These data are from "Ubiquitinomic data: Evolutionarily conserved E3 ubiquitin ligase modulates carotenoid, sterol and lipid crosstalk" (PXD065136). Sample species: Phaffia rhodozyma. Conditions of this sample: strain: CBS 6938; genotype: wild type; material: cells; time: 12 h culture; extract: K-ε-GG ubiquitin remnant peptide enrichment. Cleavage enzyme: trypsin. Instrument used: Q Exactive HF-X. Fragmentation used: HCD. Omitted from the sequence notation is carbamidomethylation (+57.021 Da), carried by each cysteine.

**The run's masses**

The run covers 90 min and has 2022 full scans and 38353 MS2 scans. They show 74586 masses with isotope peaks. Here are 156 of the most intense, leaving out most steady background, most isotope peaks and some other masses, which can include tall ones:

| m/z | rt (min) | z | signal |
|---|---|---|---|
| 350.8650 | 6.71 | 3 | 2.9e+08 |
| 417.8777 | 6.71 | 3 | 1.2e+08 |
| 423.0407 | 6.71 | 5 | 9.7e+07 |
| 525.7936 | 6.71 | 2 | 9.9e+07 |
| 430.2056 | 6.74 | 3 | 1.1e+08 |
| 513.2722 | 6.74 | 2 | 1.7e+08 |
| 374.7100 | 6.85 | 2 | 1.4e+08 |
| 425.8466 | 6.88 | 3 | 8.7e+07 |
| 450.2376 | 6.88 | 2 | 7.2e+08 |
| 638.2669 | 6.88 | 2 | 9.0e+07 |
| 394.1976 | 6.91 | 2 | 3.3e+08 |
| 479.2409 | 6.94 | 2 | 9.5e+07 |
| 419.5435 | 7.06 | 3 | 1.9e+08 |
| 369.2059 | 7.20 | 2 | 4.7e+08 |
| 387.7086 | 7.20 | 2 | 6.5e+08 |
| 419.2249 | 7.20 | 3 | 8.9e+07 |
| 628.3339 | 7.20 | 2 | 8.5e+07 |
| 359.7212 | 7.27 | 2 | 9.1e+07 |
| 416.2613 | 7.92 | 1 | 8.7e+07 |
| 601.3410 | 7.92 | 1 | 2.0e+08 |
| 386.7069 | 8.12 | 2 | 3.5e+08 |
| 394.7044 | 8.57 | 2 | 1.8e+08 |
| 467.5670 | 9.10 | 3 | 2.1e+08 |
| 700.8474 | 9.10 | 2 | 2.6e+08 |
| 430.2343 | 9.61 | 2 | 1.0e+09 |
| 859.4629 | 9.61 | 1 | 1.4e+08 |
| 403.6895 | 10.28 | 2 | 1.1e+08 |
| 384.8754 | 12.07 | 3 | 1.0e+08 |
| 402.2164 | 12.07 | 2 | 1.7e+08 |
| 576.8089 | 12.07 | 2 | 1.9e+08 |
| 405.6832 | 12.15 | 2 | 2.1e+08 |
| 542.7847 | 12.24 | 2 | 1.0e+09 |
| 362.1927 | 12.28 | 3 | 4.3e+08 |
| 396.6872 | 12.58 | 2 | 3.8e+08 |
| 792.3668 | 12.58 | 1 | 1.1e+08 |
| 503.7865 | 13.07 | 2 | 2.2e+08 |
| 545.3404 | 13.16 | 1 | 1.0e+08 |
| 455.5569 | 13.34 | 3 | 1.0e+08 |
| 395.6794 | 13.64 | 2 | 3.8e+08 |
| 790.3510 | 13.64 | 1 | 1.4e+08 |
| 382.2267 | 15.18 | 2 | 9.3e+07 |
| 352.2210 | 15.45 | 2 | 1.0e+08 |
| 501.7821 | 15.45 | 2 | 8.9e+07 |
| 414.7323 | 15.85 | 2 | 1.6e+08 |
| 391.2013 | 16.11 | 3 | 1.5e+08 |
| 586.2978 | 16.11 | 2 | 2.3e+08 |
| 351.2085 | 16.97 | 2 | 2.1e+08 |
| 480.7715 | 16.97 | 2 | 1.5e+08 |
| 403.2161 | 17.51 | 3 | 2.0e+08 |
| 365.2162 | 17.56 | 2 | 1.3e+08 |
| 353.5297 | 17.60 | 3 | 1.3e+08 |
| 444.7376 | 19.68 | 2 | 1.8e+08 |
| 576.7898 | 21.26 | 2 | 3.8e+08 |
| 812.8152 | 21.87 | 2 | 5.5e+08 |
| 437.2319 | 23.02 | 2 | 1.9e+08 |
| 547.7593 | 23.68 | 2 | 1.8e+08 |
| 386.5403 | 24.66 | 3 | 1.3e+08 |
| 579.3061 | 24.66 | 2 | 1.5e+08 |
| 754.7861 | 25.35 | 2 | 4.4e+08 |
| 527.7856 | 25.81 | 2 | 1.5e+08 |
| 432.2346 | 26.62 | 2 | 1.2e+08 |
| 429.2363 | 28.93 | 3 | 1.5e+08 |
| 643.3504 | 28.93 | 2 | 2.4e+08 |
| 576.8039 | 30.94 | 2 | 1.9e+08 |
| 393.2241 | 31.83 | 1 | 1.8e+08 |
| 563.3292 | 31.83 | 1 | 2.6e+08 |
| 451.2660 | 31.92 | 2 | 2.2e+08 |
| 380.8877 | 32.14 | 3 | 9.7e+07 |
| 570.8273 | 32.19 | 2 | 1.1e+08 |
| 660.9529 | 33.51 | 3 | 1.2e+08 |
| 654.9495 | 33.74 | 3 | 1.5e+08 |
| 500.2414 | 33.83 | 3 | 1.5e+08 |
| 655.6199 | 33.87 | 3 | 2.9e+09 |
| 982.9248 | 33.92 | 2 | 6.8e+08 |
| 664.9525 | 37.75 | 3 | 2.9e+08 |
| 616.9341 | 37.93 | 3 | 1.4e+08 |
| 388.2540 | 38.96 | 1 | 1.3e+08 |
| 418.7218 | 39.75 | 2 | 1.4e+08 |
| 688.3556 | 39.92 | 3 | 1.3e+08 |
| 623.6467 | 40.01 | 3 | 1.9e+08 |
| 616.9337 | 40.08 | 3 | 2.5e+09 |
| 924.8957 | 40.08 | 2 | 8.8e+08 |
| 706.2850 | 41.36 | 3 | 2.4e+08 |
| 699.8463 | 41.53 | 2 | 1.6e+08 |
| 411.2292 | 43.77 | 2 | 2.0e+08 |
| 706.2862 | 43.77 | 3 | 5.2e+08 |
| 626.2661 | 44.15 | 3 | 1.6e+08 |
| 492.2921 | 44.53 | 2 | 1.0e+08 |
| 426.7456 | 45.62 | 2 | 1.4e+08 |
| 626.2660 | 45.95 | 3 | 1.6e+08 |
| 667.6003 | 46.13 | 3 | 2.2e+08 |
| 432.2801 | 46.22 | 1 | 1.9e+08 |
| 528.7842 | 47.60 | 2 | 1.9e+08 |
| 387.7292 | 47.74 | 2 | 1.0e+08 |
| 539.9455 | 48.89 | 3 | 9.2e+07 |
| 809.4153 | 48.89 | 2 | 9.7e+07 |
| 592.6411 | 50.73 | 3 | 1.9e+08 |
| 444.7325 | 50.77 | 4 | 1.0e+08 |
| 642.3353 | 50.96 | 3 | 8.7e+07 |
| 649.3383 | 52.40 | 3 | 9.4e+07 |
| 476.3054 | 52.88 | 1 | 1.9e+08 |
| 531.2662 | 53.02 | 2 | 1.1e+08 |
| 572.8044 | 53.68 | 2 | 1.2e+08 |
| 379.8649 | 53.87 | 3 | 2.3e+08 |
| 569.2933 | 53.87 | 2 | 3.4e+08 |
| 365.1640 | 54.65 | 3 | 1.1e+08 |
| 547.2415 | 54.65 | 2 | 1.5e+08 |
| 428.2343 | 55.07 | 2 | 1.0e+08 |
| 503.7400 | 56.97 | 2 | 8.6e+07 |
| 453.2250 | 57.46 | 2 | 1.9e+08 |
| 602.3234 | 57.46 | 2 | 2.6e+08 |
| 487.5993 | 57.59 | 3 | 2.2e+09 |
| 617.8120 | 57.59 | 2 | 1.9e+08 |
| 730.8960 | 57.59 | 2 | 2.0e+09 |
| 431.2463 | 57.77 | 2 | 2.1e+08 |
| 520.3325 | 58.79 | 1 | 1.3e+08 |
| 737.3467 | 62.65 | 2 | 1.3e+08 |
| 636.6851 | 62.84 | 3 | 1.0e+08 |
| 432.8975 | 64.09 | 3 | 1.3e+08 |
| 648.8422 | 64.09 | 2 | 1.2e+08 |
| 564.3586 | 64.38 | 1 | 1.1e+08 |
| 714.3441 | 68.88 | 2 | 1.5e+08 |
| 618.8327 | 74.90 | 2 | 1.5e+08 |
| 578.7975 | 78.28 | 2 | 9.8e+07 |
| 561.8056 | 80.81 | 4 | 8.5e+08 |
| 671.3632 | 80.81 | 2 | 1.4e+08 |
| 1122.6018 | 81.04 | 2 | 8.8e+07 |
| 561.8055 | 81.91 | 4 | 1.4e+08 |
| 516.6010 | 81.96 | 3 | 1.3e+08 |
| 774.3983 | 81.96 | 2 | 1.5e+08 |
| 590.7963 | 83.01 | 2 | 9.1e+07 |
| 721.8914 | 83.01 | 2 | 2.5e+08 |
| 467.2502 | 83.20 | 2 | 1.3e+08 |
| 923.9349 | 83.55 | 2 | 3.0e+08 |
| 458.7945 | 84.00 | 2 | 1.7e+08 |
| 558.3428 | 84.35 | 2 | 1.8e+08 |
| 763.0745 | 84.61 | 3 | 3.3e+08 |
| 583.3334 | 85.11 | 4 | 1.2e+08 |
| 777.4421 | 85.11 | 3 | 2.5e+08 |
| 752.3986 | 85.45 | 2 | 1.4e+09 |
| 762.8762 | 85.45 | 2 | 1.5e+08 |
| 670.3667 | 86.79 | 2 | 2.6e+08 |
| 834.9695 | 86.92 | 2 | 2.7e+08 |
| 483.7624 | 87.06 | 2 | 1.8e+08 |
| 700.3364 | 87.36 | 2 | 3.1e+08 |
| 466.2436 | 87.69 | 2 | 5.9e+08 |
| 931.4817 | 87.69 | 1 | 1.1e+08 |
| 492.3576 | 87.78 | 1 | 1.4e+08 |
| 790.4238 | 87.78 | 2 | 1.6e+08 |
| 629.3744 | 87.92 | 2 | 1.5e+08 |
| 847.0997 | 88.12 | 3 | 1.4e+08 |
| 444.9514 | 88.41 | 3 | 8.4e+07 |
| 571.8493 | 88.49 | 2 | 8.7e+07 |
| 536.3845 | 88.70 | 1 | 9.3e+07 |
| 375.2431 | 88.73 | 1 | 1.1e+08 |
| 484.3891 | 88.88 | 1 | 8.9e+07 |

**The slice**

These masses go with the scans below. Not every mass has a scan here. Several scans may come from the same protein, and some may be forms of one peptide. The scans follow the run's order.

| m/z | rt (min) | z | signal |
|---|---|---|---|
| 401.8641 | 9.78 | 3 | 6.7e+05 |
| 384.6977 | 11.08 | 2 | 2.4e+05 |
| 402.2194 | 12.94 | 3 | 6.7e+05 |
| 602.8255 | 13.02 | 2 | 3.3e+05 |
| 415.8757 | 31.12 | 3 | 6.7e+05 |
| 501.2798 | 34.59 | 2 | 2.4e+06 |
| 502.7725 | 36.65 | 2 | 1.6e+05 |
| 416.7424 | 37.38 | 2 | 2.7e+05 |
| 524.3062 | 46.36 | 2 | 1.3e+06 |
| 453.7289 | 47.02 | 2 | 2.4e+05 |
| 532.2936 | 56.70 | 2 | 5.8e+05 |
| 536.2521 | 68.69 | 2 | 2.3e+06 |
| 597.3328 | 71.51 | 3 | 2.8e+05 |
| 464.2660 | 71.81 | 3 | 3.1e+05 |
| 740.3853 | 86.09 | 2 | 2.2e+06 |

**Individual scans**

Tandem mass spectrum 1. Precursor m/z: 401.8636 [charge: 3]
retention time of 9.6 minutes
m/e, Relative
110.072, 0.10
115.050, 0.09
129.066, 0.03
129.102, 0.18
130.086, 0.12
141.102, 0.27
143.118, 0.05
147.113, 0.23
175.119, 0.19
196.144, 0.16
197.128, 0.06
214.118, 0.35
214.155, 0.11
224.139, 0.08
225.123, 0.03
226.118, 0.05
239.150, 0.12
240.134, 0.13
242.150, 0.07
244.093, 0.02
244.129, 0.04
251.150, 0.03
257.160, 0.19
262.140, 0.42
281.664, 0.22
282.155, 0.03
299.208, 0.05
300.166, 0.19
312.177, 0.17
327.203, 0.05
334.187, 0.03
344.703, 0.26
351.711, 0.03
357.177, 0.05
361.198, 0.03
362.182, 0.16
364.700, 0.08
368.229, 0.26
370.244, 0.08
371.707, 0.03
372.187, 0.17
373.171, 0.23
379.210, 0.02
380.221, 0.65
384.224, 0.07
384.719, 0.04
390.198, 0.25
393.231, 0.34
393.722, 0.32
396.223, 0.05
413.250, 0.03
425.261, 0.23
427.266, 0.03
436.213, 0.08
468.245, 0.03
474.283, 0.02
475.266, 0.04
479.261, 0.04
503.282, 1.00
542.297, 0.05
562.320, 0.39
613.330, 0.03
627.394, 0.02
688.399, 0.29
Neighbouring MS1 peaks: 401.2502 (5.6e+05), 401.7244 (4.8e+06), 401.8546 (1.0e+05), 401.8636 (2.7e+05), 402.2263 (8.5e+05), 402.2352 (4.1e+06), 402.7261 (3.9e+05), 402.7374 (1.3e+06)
What it could be: none found

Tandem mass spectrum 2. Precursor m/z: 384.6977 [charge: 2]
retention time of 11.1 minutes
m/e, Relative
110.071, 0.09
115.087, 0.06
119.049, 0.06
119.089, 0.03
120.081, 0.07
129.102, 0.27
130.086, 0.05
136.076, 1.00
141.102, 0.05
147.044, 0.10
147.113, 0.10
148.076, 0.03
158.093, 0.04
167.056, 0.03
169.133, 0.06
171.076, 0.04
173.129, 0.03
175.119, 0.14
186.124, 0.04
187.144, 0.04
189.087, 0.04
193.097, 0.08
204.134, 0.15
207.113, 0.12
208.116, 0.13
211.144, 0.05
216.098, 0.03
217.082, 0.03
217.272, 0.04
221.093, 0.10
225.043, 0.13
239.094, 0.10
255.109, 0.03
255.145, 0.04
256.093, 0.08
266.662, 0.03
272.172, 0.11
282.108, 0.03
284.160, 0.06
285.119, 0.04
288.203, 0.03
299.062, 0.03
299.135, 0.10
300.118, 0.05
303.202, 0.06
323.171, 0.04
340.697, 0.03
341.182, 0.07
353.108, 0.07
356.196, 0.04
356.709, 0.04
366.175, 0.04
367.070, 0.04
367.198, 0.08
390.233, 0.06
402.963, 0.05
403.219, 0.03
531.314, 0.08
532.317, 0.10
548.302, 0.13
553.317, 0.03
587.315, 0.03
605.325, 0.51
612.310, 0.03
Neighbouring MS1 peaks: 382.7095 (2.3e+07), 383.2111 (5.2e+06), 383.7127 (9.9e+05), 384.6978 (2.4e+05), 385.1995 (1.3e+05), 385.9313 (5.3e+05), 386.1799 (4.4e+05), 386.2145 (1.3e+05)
What it could be:
* YGGTSVGK: very strong
Peak assignments: y1-H2O (129.10), y1-NH3 (130.09), Y immonium (136.08), y1 (147.11), int(TS-H2O) (171.08), y2-H2O (186.12), int(TS) (189.09), a2 (193.10), y2 (204.13), int(GGT) (216.10), b2 (221.09), y3 (303.20), y4 (390.23), y6 (548.30), y7-H2O (587.32), y7 (605.33)

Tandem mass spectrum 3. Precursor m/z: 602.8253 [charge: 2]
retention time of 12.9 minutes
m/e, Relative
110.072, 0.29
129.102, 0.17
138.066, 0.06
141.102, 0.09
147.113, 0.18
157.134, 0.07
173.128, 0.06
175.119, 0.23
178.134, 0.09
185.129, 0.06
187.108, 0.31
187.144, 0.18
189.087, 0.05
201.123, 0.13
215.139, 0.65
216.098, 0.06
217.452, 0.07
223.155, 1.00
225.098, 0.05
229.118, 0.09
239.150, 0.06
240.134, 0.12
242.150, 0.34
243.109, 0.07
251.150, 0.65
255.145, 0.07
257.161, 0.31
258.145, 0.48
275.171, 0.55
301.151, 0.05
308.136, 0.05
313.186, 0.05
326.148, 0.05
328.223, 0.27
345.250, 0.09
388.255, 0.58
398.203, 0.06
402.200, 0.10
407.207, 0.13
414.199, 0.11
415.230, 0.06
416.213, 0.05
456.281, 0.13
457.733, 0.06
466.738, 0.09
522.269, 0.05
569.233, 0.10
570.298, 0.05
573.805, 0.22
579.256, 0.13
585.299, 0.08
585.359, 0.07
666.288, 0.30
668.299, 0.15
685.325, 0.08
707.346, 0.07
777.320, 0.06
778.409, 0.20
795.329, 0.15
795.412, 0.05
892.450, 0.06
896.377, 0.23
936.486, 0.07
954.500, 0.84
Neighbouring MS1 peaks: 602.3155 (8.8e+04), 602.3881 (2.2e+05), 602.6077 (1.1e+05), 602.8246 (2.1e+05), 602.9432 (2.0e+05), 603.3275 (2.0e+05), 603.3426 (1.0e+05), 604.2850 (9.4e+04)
What it could be:
* HIPSSIHNATK: strong
Peak assignments: H immonium (110.07), y1-H2O (129.10), y1 (147.11), a2 (223.16), b2 (251.15), y4-H2O (415.23), y4-NH3 (416.21), b5 (522.27), y5 (570.30), y9-H2O (936.49), y9 (954.50)

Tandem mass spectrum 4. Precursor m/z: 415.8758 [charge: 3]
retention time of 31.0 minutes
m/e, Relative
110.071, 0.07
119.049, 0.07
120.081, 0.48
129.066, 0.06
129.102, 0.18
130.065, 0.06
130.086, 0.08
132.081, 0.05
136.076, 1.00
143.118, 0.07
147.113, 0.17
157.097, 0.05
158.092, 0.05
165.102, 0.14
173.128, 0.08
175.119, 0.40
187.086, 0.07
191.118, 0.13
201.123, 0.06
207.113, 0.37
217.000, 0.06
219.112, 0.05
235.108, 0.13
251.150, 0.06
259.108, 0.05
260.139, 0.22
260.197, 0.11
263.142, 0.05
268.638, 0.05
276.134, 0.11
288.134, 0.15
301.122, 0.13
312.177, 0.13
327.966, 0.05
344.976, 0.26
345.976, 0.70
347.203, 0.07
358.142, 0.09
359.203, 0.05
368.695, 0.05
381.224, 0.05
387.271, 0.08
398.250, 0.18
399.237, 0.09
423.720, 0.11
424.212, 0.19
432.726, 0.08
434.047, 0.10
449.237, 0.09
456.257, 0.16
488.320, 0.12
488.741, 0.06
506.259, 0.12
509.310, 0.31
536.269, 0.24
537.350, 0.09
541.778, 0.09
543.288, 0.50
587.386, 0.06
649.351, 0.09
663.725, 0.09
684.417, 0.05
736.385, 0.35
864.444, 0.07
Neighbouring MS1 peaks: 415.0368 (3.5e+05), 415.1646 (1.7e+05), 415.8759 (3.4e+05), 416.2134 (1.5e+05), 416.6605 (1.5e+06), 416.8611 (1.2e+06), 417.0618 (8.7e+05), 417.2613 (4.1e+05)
What it could be:
* YAFQSISHHR: very strong
Peak assignments: H immonium (110.07), F immonium (120.08), Y immonium (136.08), y1-NH3 (158.09), int(SI-CO) (173.13), y1 (175.12), int(AF-CO) (191.12), int(SI) (201.12), a2 (207.11), int(AF) (219.11), b2 (235.11), y4²⁺ (268.64), int(FQ) (276.13), y2 (312.18), y6²⁺ (368.70), y7-H2O²⁺ (423.72), y7-NH3²⁺ (424.21), y7²⁺ (432.73), y3 (449.24), y8²⁺ (506.26), y4 (536.27), y9²⁺ (541.78), y5 (649.35), y6 (736.39), y7 (864.44)

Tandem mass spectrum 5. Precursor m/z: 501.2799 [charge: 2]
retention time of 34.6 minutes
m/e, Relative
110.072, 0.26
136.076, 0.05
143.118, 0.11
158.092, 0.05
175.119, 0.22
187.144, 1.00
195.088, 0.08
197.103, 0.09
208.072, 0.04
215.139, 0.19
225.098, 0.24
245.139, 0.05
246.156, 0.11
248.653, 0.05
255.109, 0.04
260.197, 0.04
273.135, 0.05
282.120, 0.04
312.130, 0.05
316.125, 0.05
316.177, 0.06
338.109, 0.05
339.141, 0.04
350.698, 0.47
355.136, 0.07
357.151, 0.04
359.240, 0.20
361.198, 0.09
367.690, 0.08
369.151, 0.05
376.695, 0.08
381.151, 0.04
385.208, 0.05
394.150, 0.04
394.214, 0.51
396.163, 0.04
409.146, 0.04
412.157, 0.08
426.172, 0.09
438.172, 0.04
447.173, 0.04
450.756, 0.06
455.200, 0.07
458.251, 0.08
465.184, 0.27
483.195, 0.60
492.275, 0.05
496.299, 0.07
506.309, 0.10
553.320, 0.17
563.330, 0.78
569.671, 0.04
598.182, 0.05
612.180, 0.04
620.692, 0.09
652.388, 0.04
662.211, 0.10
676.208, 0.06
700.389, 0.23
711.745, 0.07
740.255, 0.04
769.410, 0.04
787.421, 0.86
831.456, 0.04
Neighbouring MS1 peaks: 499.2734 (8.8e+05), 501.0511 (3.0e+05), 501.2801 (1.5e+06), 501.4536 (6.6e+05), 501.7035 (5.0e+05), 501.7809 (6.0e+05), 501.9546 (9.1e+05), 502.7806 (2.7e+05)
What it could be:
* TISHGFLAR: very strong
Peak assignments: H immonium (110.07), y1-NH3 (158.09), y1 (175.12), a2 (187.14), int(HG) (195.09), int(SH-CO) (197.10), b2 (215.14), int(SH) (225.10), y2 (246.16), int(SHG) (282.12), y6²⁺ (350.70), y3 (359.24), y7-H2O²⁺ (385.21), y7²⁺ (394.21), y8²⁺ (450.76), precursor-H2O²⁺ (492.28), y4 (506.31), y5 (563.33), y6 (700.39), y7-H2O (769.41), y7 (787.42)

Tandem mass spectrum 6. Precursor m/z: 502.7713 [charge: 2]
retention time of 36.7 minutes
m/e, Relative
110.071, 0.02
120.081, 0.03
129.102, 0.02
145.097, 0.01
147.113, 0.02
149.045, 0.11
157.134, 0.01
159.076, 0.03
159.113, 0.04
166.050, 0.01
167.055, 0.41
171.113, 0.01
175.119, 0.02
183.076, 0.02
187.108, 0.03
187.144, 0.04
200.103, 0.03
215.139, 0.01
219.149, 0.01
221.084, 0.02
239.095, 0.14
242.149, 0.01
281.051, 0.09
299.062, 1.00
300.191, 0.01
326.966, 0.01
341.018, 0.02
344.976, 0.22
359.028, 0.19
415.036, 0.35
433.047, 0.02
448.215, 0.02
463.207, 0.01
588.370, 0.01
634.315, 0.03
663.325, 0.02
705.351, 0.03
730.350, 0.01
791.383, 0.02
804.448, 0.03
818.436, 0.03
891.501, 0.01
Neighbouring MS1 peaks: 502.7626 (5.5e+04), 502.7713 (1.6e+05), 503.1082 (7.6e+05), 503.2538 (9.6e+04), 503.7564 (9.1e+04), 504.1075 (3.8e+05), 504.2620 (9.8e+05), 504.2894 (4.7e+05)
What it could be:
* SVLASVGSER: moderate
Peak assignments: a2 (159.11), y1 (175.12), b2 (187.11), b3 (300.19), y4 (448.22), y6 (634.32), y7 (705.35), y8 (818.44)

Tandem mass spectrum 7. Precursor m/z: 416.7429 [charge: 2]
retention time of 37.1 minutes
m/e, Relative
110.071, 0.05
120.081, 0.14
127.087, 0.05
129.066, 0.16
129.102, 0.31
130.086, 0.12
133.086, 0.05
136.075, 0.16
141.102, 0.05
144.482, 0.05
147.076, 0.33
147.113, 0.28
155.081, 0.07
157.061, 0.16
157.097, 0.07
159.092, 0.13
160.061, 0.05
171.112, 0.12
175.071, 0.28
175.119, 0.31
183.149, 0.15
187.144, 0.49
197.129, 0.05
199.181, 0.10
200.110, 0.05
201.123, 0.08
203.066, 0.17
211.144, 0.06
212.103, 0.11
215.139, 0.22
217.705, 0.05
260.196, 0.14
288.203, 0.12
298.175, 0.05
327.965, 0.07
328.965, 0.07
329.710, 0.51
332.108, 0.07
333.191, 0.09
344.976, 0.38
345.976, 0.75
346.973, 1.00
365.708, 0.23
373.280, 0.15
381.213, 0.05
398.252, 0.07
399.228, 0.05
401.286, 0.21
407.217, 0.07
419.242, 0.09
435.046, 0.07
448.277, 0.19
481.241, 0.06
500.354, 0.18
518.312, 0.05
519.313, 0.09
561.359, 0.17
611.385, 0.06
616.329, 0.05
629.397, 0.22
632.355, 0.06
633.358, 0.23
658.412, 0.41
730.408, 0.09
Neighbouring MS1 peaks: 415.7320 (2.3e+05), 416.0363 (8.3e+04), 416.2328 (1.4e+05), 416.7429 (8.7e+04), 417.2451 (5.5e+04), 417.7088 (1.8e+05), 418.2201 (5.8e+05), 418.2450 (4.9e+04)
What it could be:
* SSPLSTLK: strong
Peak assignments: y1-H2O (129.10), y1-NH3 (130.09), a2 (147.08), y1 (147.11), b2-H2O (157.06), b2 (175.07), y2 (260.20), int(SPL) (298.18), y6²⁺ (329.71), y4 (448.28), y5 (561.36), y6 (658.41)

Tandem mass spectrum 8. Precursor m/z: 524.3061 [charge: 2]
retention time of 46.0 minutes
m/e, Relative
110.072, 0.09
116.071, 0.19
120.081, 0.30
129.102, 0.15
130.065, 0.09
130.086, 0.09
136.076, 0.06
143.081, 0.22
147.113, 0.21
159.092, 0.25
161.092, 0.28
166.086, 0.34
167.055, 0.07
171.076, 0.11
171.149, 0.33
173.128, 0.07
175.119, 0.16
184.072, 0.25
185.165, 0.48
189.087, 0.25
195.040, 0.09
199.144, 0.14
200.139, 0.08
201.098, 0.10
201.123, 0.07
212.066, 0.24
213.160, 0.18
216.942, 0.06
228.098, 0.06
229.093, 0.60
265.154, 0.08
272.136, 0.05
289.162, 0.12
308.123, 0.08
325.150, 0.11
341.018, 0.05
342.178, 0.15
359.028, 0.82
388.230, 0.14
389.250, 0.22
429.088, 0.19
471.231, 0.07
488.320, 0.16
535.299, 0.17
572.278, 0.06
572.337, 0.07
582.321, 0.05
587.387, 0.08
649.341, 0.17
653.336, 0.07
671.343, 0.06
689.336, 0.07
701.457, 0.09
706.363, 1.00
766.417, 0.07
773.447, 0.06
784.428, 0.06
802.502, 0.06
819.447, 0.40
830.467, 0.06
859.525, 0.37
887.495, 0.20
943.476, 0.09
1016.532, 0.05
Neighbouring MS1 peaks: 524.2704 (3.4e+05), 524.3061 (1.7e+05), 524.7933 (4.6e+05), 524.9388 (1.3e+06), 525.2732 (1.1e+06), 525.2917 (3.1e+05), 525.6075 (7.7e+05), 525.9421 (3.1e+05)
What it could be:
* STGTTNLLIK: strong
Peak assignments: y1-H2O (129.10), y1-NH3 (130.09), y1 (147.11), a2 (161.09), b2-H2O (171.08), b2 (189.09), b3-H2O (228.10), y6 (701.46), y7 (802.50), y8 (859.53)
Apparently also in the isolation window: NNLGNFVNR, charge 2, m/z 524.27; its peaks: y1 (175.12), b2 (229.09), y2 (289.16), b3 (342.18), y3 (388.23), y4 (535.30), y5 (649.34), y6 (706.36), y7 (819.45)

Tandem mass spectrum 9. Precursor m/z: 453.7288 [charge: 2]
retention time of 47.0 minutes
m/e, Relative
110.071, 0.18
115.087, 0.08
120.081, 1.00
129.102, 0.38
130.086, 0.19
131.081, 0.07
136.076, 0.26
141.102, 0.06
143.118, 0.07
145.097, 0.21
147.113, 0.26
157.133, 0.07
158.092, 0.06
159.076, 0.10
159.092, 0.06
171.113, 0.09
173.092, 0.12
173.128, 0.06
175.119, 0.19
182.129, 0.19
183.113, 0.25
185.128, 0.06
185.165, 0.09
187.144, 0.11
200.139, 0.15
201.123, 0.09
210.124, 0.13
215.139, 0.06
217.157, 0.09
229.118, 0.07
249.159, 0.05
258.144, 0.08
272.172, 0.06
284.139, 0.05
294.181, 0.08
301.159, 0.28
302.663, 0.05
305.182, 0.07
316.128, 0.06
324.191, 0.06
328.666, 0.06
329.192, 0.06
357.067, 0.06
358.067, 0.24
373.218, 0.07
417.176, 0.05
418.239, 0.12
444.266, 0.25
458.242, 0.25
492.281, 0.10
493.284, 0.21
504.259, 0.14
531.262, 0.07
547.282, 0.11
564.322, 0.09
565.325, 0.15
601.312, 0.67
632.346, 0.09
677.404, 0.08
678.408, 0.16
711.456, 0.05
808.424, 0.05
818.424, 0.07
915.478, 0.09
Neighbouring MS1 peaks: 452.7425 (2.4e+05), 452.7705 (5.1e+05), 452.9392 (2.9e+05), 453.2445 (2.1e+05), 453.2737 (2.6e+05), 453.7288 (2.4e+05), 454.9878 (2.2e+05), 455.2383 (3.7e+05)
What it could be:
* TGFPMTPR: very strong
Peak assignments: F immonium (120.08), a2 (131.08), y1-NH3 (158.09), b2 (159.08), y1 (175.12), y2 (272.17), y5²⁺ (301.16), y3 (373.22), y4 (504.26), y5 (601.31)

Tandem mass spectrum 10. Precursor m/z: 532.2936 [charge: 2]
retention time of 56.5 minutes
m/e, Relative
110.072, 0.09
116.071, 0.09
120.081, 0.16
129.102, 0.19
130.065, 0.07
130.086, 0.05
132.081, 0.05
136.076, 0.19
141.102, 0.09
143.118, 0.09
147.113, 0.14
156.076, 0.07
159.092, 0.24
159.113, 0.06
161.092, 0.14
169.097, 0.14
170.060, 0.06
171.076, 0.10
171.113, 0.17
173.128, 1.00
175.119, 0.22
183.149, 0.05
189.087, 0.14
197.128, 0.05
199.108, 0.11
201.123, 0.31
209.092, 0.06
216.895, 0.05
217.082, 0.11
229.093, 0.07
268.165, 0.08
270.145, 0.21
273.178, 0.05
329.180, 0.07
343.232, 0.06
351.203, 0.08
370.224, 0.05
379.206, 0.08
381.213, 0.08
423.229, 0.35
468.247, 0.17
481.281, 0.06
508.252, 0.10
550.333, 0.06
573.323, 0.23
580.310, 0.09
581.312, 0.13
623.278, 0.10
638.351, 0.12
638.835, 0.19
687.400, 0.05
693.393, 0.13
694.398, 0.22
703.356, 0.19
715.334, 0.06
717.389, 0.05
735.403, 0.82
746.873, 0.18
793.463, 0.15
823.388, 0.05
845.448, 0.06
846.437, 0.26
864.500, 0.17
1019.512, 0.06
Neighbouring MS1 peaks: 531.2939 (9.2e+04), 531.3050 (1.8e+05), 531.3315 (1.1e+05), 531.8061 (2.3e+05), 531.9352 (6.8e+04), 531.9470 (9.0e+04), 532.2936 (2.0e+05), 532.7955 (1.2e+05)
What it could be:
* SIQPGLSSFK: strong
Peak assignments: F immonium (120.08), y1-H2O (129.10), y1-NH3 (130.09), y1 (147.11), a2 (173.13), b2 (201.12), int(PGL) (268.17), b3 (329.18), y3 (381.21), y8-H2O²⁺ (423.23), y4 (468.25), y6 (638.35), y7-H2O (717.39), y7 (735.40), y8-H2O (845.45), y8-NH3 (846.44)
Apparently also in the isolation window: TSETRPVSLDEFGR, charge 3, m/z 531.94; its peaks: y1 (175.12), b2 (189.09), y3 (379.21), y4 (508.25), y5 (623.28), y9 (1019.51)

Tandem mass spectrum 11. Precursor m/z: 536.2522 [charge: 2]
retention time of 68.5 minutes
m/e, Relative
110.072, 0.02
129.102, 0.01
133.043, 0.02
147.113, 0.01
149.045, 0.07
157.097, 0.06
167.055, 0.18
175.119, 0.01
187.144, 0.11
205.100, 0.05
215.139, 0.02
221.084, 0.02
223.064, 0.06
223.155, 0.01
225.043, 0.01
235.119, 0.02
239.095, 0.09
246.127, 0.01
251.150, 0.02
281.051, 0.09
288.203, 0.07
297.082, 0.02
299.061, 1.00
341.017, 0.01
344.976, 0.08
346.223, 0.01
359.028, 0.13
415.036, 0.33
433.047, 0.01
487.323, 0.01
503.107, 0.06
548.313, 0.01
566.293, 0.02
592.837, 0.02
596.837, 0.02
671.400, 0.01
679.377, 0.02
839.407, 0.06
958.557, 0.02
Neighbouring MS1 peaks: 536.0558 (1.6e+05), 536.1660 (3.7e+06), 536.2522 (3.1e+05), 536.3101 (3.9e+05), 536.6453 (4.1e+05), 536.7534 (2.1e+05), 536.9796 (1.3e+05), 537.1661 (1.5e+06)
What it could be:
* TMCLYDIR: strong
Peak assignments: C(cam) immonium (133.04), y1 (175.12), a2 (205.10), y2 (288.20), y4 (566.29), y5 (679.38), y6 (839.41)

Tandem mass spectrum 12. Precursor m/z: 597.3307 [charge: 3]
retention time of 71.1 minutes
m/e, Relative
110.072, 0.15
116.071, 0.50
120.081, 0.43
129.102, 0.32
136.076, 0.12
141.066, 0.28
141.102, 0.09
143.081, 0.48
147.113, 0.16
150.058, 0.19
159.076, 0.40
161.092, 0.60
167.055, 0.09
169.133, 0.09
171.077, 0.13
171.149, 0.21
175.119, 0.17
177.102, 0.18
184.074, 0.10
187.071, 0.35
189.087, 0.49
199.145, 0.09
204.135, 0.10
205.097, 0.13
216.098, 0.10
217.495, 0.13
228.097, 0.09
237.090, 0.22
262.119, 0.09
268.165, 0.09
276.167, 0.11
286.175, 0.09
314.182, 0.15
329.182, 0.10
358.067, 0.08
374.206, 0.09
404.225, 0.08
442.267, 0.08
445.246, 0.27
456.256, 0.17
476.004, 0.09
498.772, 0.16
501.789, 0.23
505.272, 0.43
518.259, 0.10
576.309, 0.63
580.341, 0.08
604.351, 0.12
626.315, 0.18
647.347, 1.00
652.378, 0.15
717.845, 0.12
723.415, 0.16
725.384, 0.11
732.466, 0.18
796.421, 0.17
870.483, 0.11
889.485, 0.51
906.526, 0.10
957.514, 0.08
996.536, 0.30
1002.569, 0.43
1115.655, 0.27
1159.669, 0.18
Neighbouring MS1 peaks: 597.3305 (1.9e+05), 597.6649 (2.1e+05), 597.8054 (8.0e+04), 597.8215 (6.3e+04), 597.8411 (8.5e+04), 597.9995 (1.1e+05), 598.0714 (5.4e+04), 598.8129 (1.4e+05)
What it could be:
* STGTTNLLIK[+114.0429]AATQTR: very strong
Peak assignments: a2 (161.09), b2-H2O (171.08), y1 (175.12), b2 (189.09), b3-H2O (228.10), y2 (276.17), int(TNL) (329.18), y3 (404.23), int(TNLL) (442.27), y7²⁺ (445.25), y8²⁺ (501.79), y4 (505.27), y5 (576.31), y6 (647.35), y7 (889.49), y8 (1002.57), y9 (1115.66)

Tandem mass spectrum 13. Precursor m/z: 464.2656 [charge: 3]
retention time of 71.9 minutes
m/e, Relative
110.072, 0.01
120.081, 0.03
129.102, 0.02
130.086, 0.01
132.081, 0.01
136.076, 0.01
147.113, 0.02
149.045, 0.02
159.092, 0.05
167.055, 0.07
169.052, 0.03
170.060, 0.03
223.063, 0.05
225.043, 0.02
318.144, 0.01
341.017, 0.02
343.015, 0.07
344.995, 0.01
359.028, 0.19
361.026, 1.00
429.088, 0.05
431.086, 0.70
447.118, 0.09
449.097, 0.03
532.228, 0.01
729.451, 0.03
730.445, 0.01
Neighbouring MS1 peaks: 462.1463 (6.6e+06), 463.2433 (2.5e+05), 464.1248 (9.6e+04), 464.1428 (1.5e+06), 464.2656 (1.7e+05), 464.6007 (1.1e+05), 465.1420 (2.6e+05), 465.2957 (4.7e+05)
What it could be:
* WPQHLPTAVTIK: weak
Peak assignments: H immonium (110.07), y1-H2O (129.10), y1-NH3 (130.09), y1 (147.11), W immonium (159.09), b4-NH3 (532.23), y7 (729.45)

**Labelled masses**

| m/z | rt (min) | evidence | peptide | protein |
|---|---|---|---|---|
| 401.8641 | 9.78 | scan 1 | unknown | - |
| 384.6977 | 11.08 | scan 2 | YGGTSVGK | aspartate kinase (A0A0F7SRJ3) |
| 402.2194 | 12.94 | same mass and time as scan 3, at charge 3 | HIPSSIHNATK | Sof1-like rRNA processing protein (Contains WD40 repeats) (A0A0F7SJR1) |
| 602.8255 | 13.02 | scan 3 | HIPSSIHNATK | Sof1-like rRNA processing protein (Contains WD40 repeats) (A0A0F7SJR1) |
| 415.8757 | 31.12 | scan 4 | YAFQSISHHR | Sof1-like rRNA processing protein (Contains WD40 repeats) (A0A0F7SJR1) |
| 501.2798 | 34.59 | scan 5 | TISHGFLAR | aspartate kinase (A0A0F7SRJ3) |
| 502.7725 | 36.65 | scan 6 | SVLASVGSER (uncertain) | Sof1-like rRNA processing protein (Contains WD40 repeats) (A0A0F7SJR1), if the peptide is right |
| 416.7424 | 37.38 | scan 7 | SSPLSTLK | Sof1-like rRNA processing protein (Contains WD40 repeats) (A0A0F7SJR1) |
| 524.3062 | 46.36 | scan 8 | STGTTNLLIK | aspartate kinase (A0A0F7SRJ3) |
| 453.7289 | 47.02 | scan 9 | TGFPMTPR | aspartate kinase (A0A0F7SRJ3) |
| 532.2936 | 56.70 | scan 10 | SIQPGLSSFK | aspartate kinase (A0A0F7SRJ3) |
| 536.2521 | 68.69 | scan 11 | TMCLYDIR | Sof1-like rRNA processing protein (Contains WD40 repeats) (A0A0F7SJR1) |
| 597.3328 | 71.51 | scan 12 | STGTTNLLIK[+114.0429]AATQTR | aspartate kinase (A0A0F7SRJ3) |
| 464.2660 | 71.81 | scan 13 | WPQHLPTAVTIK (uncertain) | aspartate kinase (A0A0F7SRJ3), if the peptide is right |
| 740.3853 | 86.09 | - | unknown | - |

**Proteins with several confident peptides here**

- Scans 2, 5, 8, 9, 10 and 12: 6 peptides of aspartate kinase (A0A0F7SRJ3, Phaffia rhodozyma). These scans cover residues 31-38, 70-85, 93-100, 484-492 and 917-926 of its 1307 residues. Scan 13 may belong here too.
- Scans 3, 4, 7 and 11: 4 peptides of Sof1-like rRNA processing protein (Contains WD40 repeats) (A0A0F7SJR1, Phaffia rhodozyma). These scans cover residues 206-215, 235-242, 271-278 and 446-456 of its 506 residues. Scan 6 may belong here too.